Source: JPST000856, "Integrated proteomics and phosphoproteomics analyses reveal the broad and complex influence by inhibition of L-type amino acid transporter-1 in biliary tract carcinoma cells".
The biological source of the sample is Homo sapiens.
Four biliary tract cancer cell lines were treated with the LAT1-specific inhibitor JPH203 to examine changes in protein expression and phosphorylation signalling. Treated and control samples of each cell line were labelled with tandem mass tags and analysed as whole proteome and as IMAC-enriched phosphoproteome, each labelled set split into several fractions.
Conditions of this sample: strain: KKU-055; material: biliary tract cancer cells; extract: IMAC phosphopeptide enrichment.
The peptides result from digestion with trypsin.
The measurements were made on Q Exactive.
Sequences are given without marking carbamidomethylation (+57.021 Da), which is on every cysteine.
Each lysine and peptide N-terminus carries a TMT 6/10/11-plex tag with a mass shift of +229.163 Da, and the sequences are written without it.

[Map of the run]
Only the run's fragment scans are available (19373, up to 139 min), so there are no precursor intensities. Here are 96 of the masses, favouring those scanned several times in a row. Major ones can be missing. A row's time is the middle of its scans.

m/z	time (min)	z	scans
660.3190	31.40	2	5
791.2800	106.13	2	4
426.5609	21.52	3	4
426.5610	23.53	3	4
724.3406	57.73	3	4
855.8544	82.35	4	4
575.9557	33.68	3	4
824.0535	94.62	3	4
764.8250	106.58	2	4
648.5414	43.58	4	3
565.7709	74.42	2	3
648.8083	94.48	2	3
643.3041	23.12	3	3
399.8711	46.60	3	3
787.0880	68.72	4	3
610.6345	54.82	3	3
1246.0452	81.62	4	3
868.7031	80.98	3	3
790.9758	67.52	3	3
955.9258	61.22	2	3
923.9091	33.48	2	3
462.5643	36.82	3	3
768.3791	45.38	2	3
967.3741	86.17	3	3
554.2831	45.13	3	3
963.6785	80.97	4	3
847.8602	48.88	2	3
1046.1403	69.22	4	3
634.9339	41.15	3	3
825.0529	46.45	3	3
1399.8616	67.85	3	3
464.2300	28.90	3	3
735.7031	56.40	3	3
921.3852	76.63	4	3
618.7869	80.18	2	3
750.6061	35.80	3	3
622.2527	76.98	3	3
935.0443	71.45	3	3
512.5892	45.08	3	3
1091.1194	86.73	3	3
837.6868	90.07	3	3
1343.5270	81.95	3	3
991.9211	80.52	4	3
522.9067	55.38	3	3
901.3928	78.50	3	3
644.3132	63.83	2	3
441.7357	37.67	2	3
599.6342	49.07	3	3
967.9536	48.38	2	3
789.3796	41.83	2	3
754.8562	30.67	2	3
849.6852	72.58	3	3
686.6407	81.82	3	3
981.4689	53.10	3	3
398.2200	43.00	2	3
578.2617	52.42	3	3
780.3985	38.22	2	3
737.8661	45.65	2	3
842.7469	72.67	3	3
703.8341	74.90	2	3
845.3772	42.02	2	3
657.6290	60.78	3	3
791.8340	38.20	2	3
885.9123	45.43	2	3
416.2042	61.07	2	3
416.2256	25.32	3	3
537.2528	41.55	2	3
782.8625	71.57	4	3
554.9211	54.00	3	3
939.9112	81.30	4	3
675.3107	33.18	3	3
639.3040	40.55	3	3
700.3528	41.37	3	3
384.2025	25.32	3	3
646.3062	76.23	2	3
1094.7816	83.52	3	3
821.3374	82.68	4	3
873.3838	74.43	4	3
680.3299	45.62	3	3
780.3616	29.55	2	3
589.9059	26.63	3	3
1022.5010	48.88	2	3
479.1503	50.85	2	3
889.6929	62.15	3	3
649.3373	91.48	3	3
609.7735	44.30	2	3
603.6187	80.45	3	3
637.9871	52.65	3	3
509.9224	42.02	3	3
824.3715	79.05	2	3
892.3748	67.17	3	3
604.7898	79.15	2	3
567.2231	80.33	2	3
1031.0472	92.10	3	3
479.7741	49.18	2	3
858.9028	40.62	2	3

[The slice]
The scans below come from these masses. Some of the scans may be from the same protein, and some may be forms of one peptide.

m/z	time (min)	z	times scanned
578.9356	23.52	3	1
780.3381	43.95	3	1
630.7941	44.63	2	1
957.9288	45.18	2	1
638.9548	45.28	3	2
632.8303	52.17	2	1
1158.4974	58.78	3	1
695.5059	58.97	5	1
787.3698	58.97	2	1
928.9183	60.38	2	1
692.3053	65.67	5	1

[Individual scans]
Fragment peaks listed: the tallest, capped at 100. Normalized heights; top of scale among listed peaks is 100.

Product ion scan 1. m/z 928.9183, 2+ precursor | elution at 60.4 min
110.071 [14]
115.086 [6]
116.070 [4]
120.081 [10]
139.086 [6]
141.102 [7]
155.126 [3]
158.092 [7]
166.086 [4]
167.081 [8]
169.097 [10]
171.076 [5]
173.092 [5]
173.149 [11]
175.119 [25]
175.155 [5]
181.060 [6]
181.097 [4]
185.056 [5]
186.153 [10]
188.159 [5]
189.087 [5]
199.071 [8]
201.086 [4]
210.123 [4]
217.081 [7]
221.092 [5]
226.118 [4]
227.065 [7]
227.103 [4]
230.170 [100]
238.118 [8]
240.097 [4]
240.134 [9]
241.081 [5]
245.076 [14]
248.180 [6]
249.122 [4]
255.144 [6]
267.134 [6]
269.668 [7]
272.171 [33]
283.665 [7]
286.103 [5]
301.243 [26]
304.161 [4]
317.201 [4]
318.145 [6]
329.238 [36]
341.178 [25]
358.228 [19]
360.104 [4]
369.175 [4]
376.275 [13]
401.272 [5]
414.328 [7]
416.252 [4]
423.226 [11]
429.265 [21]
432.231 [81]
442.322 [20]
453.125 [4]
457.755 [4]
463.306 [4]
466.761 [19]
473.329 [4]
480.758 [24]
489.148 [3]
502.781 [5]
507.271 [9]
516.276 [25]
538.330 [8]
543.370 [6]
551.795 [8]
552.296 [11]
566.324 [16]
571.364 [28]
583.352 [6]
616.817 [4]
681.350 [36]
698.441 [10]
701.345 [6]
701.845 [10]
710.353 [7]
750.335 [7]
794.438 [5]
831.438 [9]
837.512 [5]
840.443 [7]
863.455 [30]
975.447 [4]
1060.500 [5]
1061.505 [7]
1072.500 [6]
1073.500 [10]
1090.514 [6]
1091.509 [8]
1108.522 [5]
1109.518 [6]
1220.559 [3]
Top candidate: VIEPPAAS(+79.97)CPSS(+79.97)PR, toss-up; else VIEPPAASCPS(+79.97)S(+79.97)PR, long shot; else VIEPPAAS(+79.97)CPS(+79.97)SPR, long shot
The doubt is over which residue is modified.
Assignments for the first candidate: 175.119 y(1), 272.171 y(2), 329.238 b(1), 442.322 b(2), 571.364 b(3), 158.092 y(1)-NH3, 255.144 y(2)-NH3, 301.243 a(1), 414.328 a(2), 543.370 a(3), 230.170 tag ion

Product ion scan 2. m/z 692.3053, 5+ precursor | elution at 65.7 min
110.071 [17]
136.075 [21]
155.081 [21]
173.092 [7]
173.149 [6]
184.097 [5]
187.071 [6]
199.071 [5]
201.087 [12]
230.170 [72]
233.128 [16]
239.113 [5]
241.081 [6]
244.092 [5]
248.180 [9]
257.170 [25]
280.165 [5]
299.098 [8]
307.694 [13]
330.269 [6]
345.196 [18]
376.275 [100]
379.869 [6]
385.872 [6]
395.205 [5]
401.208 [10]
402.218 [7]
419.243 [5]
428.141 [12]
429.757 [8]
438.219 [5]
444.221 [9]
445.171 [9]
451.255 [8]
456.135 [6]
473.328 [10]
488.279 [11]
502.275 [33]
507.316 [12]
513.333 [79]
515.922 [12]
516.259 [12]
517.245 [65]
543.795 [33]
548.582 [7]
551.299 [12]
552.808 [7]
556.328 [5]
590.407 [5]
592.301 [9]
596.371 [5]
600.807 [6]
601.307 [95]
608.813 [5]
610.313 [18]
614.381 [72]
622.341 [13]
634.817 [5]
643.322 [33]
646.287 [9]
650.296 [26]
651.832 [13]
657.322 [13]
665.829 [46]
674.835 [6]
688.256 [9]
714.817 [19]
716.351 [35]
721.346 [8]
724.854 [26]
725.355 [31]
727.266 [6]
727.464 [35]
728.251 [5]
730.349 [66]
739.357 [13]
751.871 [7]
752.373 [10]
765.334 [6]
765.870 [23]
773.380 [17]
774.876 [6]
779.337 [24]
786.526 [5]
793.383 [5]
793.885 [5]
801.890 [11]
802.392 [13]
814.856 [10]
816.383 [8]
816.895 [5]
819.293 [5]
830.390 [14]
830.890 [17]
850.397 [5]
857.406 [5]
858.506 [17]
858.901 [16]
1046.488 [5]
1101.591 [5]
Top candidate: DGDEKT(+79.97)DEEAEGPYS(+79.97)DNEMLTHK, near certain
Assignments: 376.275 y(1), 513.333 y(2), 257.170 y(2)^2, 614.381 y(3), 307.694 y(3)^2, 727.464 y(4), 858.506 y(5), 429.757 y(5)^2, 1101.591 y(7), 551.299 y(7)^2, 608.813 y(8)^2, 548.582 y(11)^3, 345.196 b(1), 402.218 b(2), 517.245 b(3), 646.287 b(4), 502.275 b(5)^2, 650.296 b(7)^2, 714.817 b(8)^2, 779.337 b(9)^2, 814.856 b(10)^2, 596.371 y(3)-H2O, 643.322 y(9)-H3PO4^2, 724.854 y(10)-H3PO4^2, 765.334 y(10)-NH3^2, 773.380 y(11)-H3PO4^2, 801.890 y(12)-H3PO4^2, 543.795 b(6)-H3PO4^2, 601.307 b(7)-H3PO4^2, 665.829 b(8)-H3PO4^2, 730.349 b(9)-H3PO4^2, 765.870 b(10)-H3PO4^2, 830.390 b(11)-H3PO4^2, 858.901 b(12)-H3PO4^2, 155.081 internal-GP, 173.092 internal-EA-CO, 187.071 internal-EG, 201.087 internal-EA, 239.113 internal-TH, 244.092 internal-NE, 110.071 imm H, 136.075 imm Y, 230.170 tag ion, 725.355 y(10)-H3PO4^2 M+1, 802.392 y(12)-H3PO4^2 M+1, 830.890 b(11)-H3PO4^2 M+1

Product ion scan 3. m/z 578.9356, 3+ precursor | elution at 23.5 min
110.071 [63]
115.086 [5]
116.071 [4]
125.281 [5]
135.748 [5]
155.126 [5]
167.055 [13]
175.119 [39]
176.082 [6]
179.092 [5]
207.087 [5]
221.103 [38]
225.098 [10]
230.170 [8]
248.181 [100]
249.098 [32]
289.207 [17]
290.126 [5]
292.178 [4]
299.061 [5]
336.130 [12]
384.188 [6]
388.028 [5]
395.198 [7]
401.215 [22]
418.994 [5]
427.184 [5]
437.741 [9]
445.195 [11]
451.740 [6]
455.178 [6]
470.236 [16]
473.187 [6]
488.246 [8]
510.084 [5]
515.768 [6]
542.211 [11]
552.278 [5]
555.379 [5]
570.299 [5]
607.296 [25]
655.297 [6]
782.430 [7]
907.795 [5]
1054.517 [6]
Top candidate: not identified

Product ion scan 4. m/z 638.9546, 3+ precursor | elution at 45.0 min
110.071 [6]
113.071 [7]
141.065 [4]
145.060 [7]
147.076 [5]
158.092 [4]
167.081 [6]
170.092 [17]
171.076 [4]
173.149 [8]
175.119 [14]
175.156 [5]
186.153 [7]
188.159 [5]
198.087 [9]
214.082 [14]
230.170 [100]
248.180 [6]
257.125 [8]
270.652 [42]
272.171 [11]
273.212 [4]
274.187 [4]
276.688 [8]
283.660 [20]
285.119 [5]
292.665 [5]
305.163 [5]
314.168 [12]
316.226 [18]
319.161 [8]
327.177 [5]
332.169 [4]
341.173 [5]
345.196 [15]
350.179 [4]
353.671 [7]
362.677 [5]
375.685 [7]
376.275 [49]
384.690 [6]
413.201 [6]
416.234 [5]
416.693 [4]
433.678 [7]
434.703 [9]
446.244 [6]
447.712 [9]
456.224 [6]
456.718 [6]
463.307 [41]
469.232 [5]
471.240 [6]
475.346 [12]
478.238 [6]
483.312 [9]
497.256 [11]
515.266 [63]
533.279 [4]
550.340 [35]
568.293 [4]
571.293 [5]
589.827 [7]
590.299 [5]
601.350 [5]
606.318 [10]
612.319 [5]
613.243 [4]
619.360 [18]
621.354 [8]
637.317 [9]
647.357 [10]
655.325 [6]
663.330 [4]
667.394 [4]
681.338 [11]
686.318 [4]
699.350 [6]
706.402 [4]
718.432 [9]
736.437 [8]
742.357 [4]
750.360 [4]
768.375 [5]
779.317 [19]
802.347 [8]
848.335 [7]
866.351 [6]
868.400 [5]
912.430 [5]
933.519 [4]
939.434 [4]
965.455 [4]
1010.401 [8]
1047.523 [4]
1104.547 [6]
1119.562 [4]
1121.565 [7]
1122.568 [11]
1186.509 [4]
Top candidate: DTS(+79.97)PSS(+79.97)GSAVSSSK, toss-up; else DTS(+79.97)PSSGS(+79.97)AVSSSK, long shot; else DTS(+79.97)PSSGSAVS(+79.97)SSK, long shot; else DTS(+79.97)PS(+79.97)SGSAVSSSK, long shot
The doubt is over which residue is modified.
Assignments for the first candidate: 376.275 y(1), 463.307 y(2), 550.340 y(3), 736.437 y(5), 345.196 b(1), 446.244 b(2), 613.243 b(3), 619.360 y(4)-H2O, 718.432 y(5)-H2O, 933.519 y(8)-H2O, 686.318 y(12)-H3PO4^2, 515.266 b(3)-H3PO4, 612.319 b(4)-H3PO4, 699.350 b(5)-H3PO4, 779.317 b(5)-H2O, 866.351 b(6)-H3PO4, 1010.401 b(8)-H3PO4, 230.170 tag ion

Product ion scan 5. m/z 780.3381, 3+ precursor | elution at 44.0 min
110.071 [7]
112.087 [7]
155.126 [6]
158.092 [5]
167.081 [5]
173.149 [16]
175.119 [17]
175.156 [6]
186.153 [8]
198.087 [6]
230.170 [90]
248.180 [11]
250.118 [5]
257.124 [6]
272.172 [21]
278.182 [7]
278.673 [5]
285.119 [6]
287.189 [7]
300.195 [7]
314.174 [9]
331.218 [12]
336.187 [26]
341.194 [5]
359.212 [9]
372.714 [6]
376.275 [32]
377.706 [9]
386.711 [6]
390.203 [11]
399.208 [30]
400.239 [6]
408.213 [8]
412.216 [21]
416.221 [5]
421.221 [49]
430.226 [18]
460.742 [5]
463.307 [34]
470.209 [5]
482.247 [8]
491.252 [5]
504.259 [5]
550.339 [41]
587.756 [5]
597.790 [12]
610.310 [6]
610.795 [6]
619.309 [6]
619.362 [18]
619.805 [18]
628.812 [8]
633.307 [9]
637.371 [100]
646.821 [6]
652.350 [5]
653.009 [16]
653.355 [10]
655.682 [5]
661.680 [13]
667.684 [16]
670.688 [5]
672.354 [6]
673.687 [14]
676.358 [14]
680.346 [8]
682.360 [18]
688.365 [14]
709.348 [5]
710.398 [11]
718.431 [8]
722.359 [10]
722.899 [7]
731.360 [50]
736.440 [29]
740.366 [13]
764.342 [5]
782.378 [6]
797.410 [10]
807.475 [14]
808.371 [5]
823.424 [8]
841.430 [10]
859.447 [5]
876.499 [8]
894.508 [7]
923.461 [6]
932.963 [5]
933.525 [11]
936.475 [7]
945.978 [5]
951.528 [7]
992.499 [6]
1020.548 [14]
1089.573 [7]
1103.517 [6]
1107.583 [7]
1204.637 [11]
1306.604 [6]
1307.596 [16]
Top candidate: TS(+79.97)RDTS(+79.97)PSS(+79.97)GSAVSSSK, toss-up; else TS(+79.97)RDTS(+79.97)PS(+79.97)SGSAVSSSK, long shot; else TS(+79.97)RDTS(+79.97)PSSGS(+79.97)AVSSSK, long shot; else TS(+79.97)RDTSPS(+79.97)S(+79.97)GSAVSSSK, long shot
The doubt is over which residue is modified.
Assignments for the first candidate: 376.275 y(1), 463.307 y(2), 550.339 y(3), 637.371 y(4), 736.440 y(5), 807.475 y(6), 894.508 y(7), 951.528 y(8), 331.218 b(1), 619.362 y(4)-H2O, 718.431 y(5)-H2O, 876.499 y(7)-H2O, 933.525 y(8)-H2O, 1020.548 y(9)-H3PO4, 1107.583 y(10)-H3PO4, 1204.637 y(11)-H3PO4, 400.239 b(2)-H3PO4, 278.673 b(3)-H3PO4^2, 336.187 b(4)-H3PO4^2, 386.711 b(5)-H3PO4^2, 470.209 b(6)-H3PO4^2, 112.087 imm R-NH3, 230.170 tag ion

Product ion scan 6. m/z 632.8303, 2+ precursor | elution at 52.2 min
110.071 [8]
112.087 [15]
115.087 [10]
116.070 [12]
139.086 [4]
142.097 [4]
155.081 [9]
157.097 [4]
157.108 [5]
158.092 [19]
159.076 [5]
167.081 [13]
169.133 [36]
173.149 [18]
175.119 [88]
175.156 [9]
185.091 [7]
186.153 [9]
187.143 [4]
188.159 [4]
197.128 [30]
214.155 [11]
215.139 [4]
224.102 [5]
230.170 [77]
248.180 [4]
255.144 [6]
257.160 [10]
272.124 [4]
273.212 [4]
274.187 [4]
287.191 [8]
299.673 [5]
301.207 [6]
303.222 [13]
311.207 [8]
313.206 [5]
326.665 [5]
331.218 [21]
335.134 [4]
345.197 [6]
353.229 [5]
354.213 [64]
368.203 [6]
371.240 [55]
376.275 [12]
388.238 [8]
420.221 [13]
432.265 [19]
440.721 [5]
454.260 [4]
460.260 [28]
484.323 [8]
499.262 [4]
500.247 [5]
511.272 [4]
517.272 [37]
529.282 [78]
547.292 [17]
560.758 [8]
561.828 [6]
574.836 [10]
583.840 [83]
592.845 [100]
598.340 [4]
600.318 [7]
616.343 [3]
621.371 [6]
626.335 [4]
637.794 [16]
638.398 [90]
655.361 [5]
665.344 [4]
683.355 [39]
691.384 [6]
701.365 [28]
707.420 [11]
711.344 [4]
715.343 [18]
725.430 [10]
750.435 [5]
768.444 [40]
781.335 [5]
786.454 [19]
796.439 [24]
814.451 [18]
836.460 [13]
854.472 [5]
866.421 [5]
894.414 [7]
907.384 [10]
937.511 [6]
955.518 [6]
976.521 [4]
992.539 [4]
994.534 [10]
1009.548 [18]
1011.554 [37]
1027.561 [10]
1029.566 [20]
Top candidate: TES(+79.97)PGIPVR, near certain
Assignments: 175.119 y(1), 274.187 y(2), 371.240 y(3), 484.323 y(4), 638.398 y(6), 331.218 b(1), 460.260 b(2), 781.335 b(5), 894.414 b(6), 157.108 y(1)-H2O, 158.092 y(1)-NH3, 257.160 y(2)-NH3, 353.229 y(3)-H2O, 354.213 y(3)-NH3, 621.371 y(6)-NH3, 707.420 y(7)-H3PO4, 836.460 y(8)-H3PO4, 529.282 b(3)-H3PO4, 626.335 b(4)-H3PO4, 683.355 b(5)-H3PO4, 796.439 b(6)-H3PO4, 303.222 a(1), 432.265 a(2), 866.421 a(6), 583.840 parent-H3PO4^2, 155.081 internal-PG, 169.133 internal-PV-CO, 197.128 internal-PV, 112.087 imm R-NH3, 230.170 tag ion

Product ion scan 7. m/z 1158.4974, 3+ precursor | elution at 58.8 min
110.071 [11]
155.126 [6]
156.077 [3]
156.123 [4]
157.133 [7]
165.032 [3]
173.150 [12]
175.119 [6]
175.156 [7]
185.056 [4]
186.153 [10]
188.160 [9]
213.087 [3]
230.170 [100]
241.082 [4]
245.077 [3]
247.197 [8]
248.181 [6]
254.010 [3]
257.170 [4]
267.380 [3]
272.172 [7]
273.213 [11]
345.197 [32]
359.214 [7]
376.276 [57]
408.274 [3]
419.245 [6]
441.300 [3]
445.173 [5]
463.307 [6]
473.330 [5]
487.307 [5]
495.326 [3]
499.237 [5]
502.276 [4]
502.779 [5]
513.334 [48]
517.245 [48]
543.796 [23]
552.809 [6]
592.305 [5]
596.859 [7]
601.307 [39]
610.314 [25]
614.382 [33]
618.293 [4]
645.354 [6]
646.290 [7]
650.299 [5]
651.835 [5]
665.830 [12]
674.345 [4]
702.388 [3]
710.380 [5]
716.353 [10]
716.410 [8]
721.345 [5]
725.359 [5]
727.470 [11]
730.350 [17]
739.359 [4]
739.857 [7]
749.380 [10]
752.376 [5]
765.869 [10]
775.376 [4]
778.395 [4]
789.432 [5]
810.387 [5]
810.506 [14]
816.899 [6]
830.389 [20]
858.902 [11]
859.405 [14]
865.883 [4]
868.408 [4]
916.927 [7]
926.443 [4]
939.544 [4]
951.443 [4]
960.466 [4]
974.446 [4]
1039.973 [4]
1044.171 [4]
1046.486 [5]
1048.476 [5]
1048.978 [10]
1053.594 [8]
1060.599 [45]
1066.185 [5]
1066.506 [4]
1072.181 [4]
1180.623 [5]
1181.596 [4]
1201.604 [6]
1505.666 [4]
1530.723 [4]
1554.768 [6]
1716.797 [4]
Relative to scan 2, the neutral mass is about 15.98 Da heavier. The peaks in common include scan 2's b(4), b(5)^2, b(7)^2, y(1), y(2), y(2)^2, y(3) and y(4).
Top candidate: DGDEKT(+79.97)DEEAEGPYS(+79.97)DNEM(+15.99)LTHK, toss-up; else DGDEKT(+79.97)DEEAEGPY(+79.97)SDNEM(+15.99)LTHK, long shot
The doubt is over which residue is modified.
Assignments for the first candidate: 376.276 y(1), 513.334 y(2), 257.170 y(2)^2, 614.382 y(3), 727.470 y(4), 345.197 b(1), 517.245 b(3), 646.290 b(4), 502.276 b(5)^2, 650.299 b(7)^2, 495.326 y(2)-H2O, 810.506 y(5)-CH4SO, 939.544 y(6)-CH4SO, 1053.594 y(7)-CH4SO, 974.446 y(15)-H3PO4^2, 499.237 b(3)-H2O, 543.796 b(6)-H3PO4^2, 1201.604 b(7)-H3PO4, 601.307 b(7)-H3PO4^2, 665.830 b(8)-H3PO4^2, 730.350 b(9)-H3PO4^2, 1530.723 b(10)-H3PO4, 765.869 b(10)-H3PO4^2, 830.389 b(11)-H3PO4^2, 1716.797 b(12)-H3PO4, 858.902 b(12)-H3PO4^2, 618.293 a(4), 245.077 internal-DE, 487.307 internal-EK, 110.071 imm H, 230.170 tag ion, 859.405 b(12)-H3PO4^2 M+1

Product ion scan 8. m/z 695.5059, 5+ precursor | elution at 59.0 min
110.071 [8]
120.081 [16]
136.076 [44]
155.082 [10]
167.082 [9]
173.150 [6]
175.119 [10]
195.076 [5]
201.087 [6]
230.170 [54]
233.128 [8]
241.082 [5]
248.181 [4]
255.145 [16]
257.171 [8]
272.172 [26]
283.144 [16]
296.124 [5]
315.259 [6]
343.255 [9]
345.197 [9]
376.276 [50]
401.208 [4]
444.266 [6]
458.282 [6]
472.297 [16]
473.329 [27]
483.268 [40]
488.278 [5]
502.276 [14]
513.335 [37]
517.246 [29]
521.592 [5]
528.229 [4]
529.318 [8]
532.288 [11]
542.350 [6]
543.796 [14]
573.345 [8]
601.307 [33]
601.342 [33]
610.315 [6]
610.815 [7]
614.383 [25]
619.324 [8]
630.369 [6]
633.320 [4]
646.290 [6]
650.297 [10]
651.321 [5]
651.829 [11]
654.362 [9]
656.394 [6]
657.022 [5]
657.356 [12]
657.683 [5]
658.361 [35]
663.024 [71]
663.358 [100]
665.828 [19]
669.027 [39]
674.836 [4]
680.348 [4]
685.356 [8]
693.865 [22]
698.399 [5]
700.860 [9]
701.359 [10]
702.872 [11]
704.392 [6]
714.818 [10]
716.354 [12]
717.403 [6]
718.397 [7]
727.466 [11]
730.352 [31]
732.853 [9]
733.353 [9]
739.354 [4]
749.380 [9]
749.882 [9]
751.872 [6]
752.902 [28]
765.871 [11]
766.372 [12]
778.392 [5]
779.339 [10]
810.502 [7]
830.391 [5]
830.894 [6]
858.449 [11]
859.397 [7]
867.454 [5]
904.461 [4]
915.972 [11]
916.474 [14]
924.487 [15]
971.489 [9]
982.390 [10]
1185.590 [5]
Relative to scan 2, the neutral mass is about 16.00 Da heavier. Recurring here: scan 2's b(7)^2, b(8)^2, b(9)^2, y(1), y(2), y(2)^2, y(3) and y(4).
Top candidate: DGDEKT(+79.97)DEEAEGPYS(+79.97)DNEM(+15.99)LTHK, near certain
Assignments: 376.276 y(1), 513.335 y(2), 257.171 y(2)^2, 614.383 y(3), 727.466 y(4), 345.197 b(1), 517.246 b(3), 646.290 b(4), 502.276 b(5)^2, 650.297 b(7)^2, 714.818 b(8)^2, 779.339 b(9)^2, 810.502 y(5)-CH4SO, 651.321 y(9)-H3PO4^2, 732.853 y(10)-H3PO4^2, 543.796 b(6)-H3PO4^2, 601.307 b(7)-H3PO4^2, 665.828 b(8)-H3PO4^2, 730.352 b(9)-H3PO4^2, 765.871 b(10)-H3PO4^2, 830.391 b(11)-H3PO4^2, 110.071 imm H, 136.076 imm Y, 230.170 tag ion, 733.353 y(10)-H3PO4^2 M+1, 766.372 b(10)-H3PO4^2 M+1, 830.894 b(11)-H3PO4^2 M+1

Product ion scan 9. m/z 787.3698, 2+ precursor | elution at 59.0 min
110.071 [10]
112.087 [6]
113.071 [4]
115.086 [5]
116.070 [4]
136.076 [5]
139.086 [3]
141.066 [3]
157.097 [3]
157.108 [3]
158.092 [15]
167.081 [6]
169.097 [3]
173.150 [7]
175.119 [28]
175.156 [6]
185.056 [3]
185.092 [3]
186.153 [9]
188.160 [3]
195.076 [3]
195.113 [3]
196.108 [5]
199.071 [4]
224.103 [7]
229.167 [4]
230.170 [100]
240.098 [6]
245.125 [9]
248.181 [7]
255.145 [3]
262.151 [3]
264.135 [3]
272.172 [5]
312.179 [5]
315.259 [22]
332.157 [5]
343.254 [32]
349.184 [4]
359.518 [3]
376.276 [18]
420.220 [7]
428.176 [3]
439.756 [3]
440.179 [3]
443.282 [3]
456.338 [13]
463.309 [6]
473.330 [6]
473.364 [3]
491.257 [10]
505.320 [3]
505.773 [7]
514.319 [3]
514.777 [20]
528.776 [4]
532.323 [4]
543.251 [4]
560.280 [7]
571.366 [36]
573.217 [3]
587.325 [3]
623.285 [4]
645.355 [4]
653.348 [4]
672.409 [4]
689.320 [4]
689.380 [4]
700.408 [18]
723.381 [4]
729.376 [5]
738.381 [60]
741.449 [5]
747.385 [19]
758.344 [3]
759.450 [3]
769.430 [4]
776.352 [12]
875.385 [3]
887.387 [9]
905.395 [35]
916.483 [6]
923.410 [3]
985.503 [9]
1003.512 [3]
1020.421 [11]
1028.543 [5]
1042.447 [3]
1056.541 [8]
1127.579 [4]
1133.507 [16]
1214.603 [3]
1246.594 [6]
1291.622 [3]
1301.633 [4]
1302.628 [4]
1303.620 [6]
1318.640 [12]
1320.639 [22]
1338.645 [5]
Top candidate: LLDESES(+79.97)AASSR, near certain
Assignments: 175.119 y(1), 262.151 y(2), 349.184 y(3), 420.220 y(4), 491.257 y(5), 343.254 b(1), 456.338 b(2), 571.366 b(3), 700.408 b(4), 916.483 b(6), 157.108 y(1)-H2O, 158.092 y(1)-NH3, 245.125 y(2)-NH3, 332.157 y(3)-NH3, 560.280 y(6)-H3PO4, 689.320 y(7)-H3PO4, 776.352 y(8)-H3PO4, 905.395 y(9)-H3PO4, 1020.421 y(10)-H3PO4, 1133.507 y(11)-H3PO4, 769.430 b(5)-H2O, 985.503 b(7)-H3PO4, 1056.541 b(8)-H3PO4, 1127.579 b(9)-H3PO4, 1214.603 b(10)-H3PO4, 1301.633 b(11)-H3PO4, 315.259 a(1), 672.409 a(4), 738.381 parent-H3PO4^2, 112.087 imm R-NH3, 230.170 tag ion, 1302.628 b(11)-H3PO4 M+1

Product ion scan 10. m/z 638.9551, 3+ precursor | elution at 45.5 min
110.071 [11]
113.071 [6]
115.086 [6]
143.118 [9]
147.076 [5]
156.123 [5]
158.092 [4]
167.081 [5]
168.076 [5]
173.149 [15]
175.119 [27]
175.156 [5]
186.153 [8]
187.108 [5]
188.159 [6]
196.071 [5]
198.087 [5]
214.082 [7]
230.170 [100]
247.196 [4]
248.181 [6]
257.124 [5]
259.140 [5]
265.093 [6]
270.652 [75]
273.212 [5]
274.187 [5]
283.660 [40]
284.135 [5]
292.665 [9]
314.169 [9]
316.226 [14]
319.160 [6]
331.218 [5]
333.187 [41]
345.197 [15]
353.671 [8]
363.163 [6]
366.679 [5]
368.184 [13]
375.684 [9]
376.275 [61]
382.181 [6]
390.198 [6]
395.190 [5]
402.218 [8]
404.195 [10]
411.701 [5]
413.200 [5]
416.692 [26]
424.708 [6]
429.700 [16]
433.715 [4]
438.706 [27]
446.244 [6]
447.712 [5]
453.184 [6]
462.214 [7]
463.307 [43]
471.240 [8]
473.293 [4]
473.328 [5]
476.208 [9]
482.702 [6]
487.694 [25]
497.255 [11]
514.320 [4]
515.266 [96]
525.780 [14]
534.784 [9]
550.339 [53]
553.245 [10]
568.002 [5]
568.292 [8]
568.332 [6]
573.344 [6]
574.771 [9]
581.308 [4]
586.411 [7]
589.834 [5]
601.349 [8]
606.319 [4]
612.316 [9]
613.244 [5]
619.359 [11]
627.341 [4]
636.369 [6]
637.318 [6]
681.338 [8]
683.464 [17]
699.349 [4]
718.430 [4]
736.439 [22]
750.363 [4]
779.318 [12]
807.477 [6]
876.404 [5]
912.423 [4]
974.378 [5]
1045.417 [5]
Top candidate: DTS(+79.97)PSS(+79.97)GSAVSSSK, toss-up; else DTS(+79.97)PSSGS(+79.97)AVSSSK, long shot; else DTS(+79.97)PS(+79.97)SGSAVSSSK, long shot
The doubt is over which residue is modified.
Assignments for the first candidate: 376.275 y(1), 463.307 y(2), 550.339 y(3), 736.439 y(5), 807.477 y(6), 345.197 b(1), 446.244 b(2), 613.244 b(3), 619.359 y(4)-H2O, 718.430 y(5)-H2O, 515.266 b(3)-H3PO4, 612.316 b(4)-H3PO4, 699.349 b(5)-H3PO4, 779.318 b(5)-H2O, 230.170 tag ion

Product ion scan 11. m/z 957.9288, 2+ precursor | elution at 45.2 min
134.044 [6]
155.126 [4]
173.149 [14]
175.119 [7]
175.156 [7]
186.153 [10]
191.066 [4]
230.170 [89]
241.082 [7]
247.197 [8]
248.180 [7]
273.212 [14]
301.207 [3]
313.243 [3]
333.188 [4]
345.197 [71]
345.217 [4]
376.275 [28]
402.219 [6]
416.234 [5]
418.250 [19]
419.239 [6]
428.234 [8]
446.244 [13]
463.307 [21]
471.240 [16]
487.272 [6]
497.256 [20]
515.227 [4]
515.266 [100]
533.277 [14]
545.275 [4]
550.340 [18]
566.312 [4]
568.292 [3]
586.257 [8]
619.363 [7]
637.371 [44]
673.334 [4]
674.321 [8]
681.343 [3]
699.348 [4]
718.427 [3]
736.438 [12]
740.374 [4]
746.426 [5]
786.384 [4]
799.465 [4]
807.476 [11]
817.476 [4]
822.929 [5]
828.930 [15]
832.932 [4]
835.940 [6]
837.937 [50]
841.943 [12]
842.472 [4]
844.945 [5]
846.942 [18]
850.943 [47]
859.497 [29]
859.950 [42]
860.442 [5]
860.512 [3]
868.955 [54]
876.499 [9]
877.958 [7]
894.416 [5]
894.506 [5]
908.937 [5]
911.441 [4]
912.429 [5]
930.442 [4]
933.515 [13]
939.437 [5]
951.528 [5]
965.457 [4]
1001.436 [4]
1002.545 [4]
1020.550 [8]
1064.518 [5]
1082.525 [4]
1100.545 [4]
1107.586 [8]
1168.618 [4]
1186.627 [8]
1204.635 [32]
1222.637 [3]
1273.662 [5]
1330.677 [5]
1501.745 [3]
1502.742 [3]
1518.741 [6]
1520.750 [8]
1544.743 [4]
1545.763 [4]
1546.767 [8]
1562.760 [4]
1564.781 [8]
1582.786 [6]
Top candidate: DTS(+79.97)PSS(+79.97)GSAVSSSK, toss-up; else DTS(+79.97)PSSGS(+79.97)AVSSSK, toss-up
The doubt is over which residue is modified.
Assignments for the first candidate: 376.275 y(1), 463.307 y(2), 550.340 y(3), 637.371 y(4), 736.438 y(5), 807.476 y(6), 894.506 y(7), 951.528 y(8), 345.197 b(1), 446.244 b(2), 619.363 y(4)-H2O, 718.427 y(5)-H2O, 876.499 y(7)-H2O, 933.515 y(8)-H2O, 1020.550 y(9)-H3PO4, 1107.586 y(10)-H3PO4, 1204.635 y(11)-H3PO4, 428.234 b(2)-H2O, 515.266 b(3)-H3PO4, 699.348 b(5)-H3PO4, 418.250 a(2), 908.937 parent-H3PO4^2, 230.170 tag ion

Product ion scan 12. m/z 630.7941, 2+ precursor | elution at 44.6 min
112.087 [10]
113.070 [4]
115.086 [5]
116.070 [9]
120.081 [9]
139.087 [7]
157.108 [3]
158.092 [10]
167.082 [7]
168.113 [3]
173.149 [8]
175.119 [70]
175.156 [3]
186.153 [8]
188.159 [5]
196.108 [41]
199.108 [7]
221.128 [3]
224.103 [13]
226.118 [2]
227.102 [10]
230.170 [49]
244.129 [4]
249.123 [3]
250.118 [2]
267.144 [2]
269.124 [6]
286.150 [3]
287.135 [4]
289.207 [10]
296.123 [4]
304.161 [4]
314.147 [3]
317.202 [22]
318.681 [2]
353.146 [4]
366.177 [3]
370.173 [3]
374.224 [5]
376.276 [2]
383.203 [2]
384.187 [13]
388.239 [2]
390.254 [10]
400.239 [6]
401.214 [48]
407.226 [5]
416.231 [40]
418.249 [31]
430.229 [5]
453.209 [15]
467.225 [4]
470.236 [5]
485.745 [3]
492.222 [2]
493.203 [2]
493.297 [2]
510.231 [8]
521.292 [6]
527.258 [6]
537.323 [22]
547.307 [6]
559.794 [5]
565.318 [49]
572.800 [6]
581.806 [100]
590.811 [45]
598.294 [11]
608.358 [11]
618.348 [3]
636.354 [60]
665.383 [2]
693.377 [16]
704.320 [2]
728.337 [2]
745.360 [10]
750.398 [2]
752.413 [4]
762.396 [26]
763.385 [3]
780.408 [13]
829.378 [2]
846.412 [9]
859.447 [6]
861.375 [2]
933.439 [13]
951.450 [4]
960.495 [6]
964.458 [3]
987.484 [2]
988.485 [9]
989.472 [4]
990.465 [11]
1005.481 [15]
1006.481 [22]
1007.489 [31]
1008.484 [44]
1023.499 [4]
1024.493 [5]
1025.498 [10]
Top candidate: STFAGS(+79.97)PER, near certain
Assignments: 175.119 y(1), 304.161 y(2), 401.214 y(3), 317.202 b(1), 418.249 b(2), 565.318 b(3), 636.354 b(4), 693.377 b(5), 157.108 y(1)-H2O, 158.092 y(1)-NH3, 286.150 y(2)-H2O, 287.135 y(2)-NH3, 383.203 y(3)-H2O, 384.187 y(3)-NH3, 470.236 y(4)-H3PO4, 527.258 y(5)-H3PO4, 598.294 y(6)-H3PO4, 745.360 y(7)-H3PO4, 846.412 y(8)-H3PO4, 400.239 b(2)-H2O, 547.307 b(3)-H2O, 618.348 b(4)-H2O, 762.396 b(6)-H3PO4, 859.447 b(7)-H3PO4, 988.485 b(8)-H3PO4, 289.207 a(1), 390.254 a(2), 537.323 a(3), 608.358 a(4), 665.383 a(5), 581.806 parent-H3PO4^2, 199.108 internal-PE-CO, 221.128 internal-TF-CO, 227.102 internal-PE, 249.123 internal-TF, 112.087 imm R-NH3, 120.081 imm F, 230.170 tag ion

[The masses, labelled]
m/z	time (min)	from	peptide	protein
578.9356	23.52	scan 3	unassigned	-
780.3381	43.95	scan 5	TS(+79.97)RDTS(+79.97)PSS(+79.97)GSAVSSSK (site uncertain)	PPHLN1
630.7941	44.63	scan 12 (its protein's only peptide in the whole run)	STFAGS(+79.97)PER	CWF19L2 (rests on one peptide)
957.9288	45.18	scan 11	DTS(+79.97)PSS(+79.97)GSAVSSSK (site uncertain)	PPHLN1
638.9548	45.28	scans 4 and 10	DTS(+79.97)PSS(+79.97)GSAVSSSK (site uncertain)	PPHLN1
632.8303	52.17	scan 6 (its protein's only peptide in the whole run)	TES(+79.97)PGIPVR	ZNF362 (rests on one peptide)
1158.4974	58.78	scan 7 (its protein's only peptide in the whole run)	DGDEKT(+79.97)DEEAEGPYS(+79.97)DNEM(+15.99)LTHK (site uncertain)	REEP3 (rests on one peptide)
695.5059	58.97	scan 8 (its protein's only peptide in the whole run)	DGDEKT(+79.97)DEEAEGPYS(+79.97)DNEM(+15.99)LTHK	REEP3 (rests on one peptide)
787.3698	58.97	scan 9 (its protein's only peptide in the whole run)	LLDESES(+79.97)AASSR	MIER1 (rests on one peptide)
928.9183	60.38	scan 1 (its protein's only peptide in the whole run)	VIEPPAAS(+79.97)CPSS(+79.97)PR (site uncertain)	RGL3 (rests on one peptide)
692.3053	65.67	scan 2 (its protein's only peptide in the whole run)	DGDEKT(+79.97)DEEAEGPYS(+79.97)DNEMLTHK	REEP3 (rests on one peptide)

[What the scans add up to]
- Scans 4, 5, 10 and 11: 2 peptides of Periphilin-1 (PPHLN1, Q8NEY8). These scans cover residues 200-216 of its 458 residues.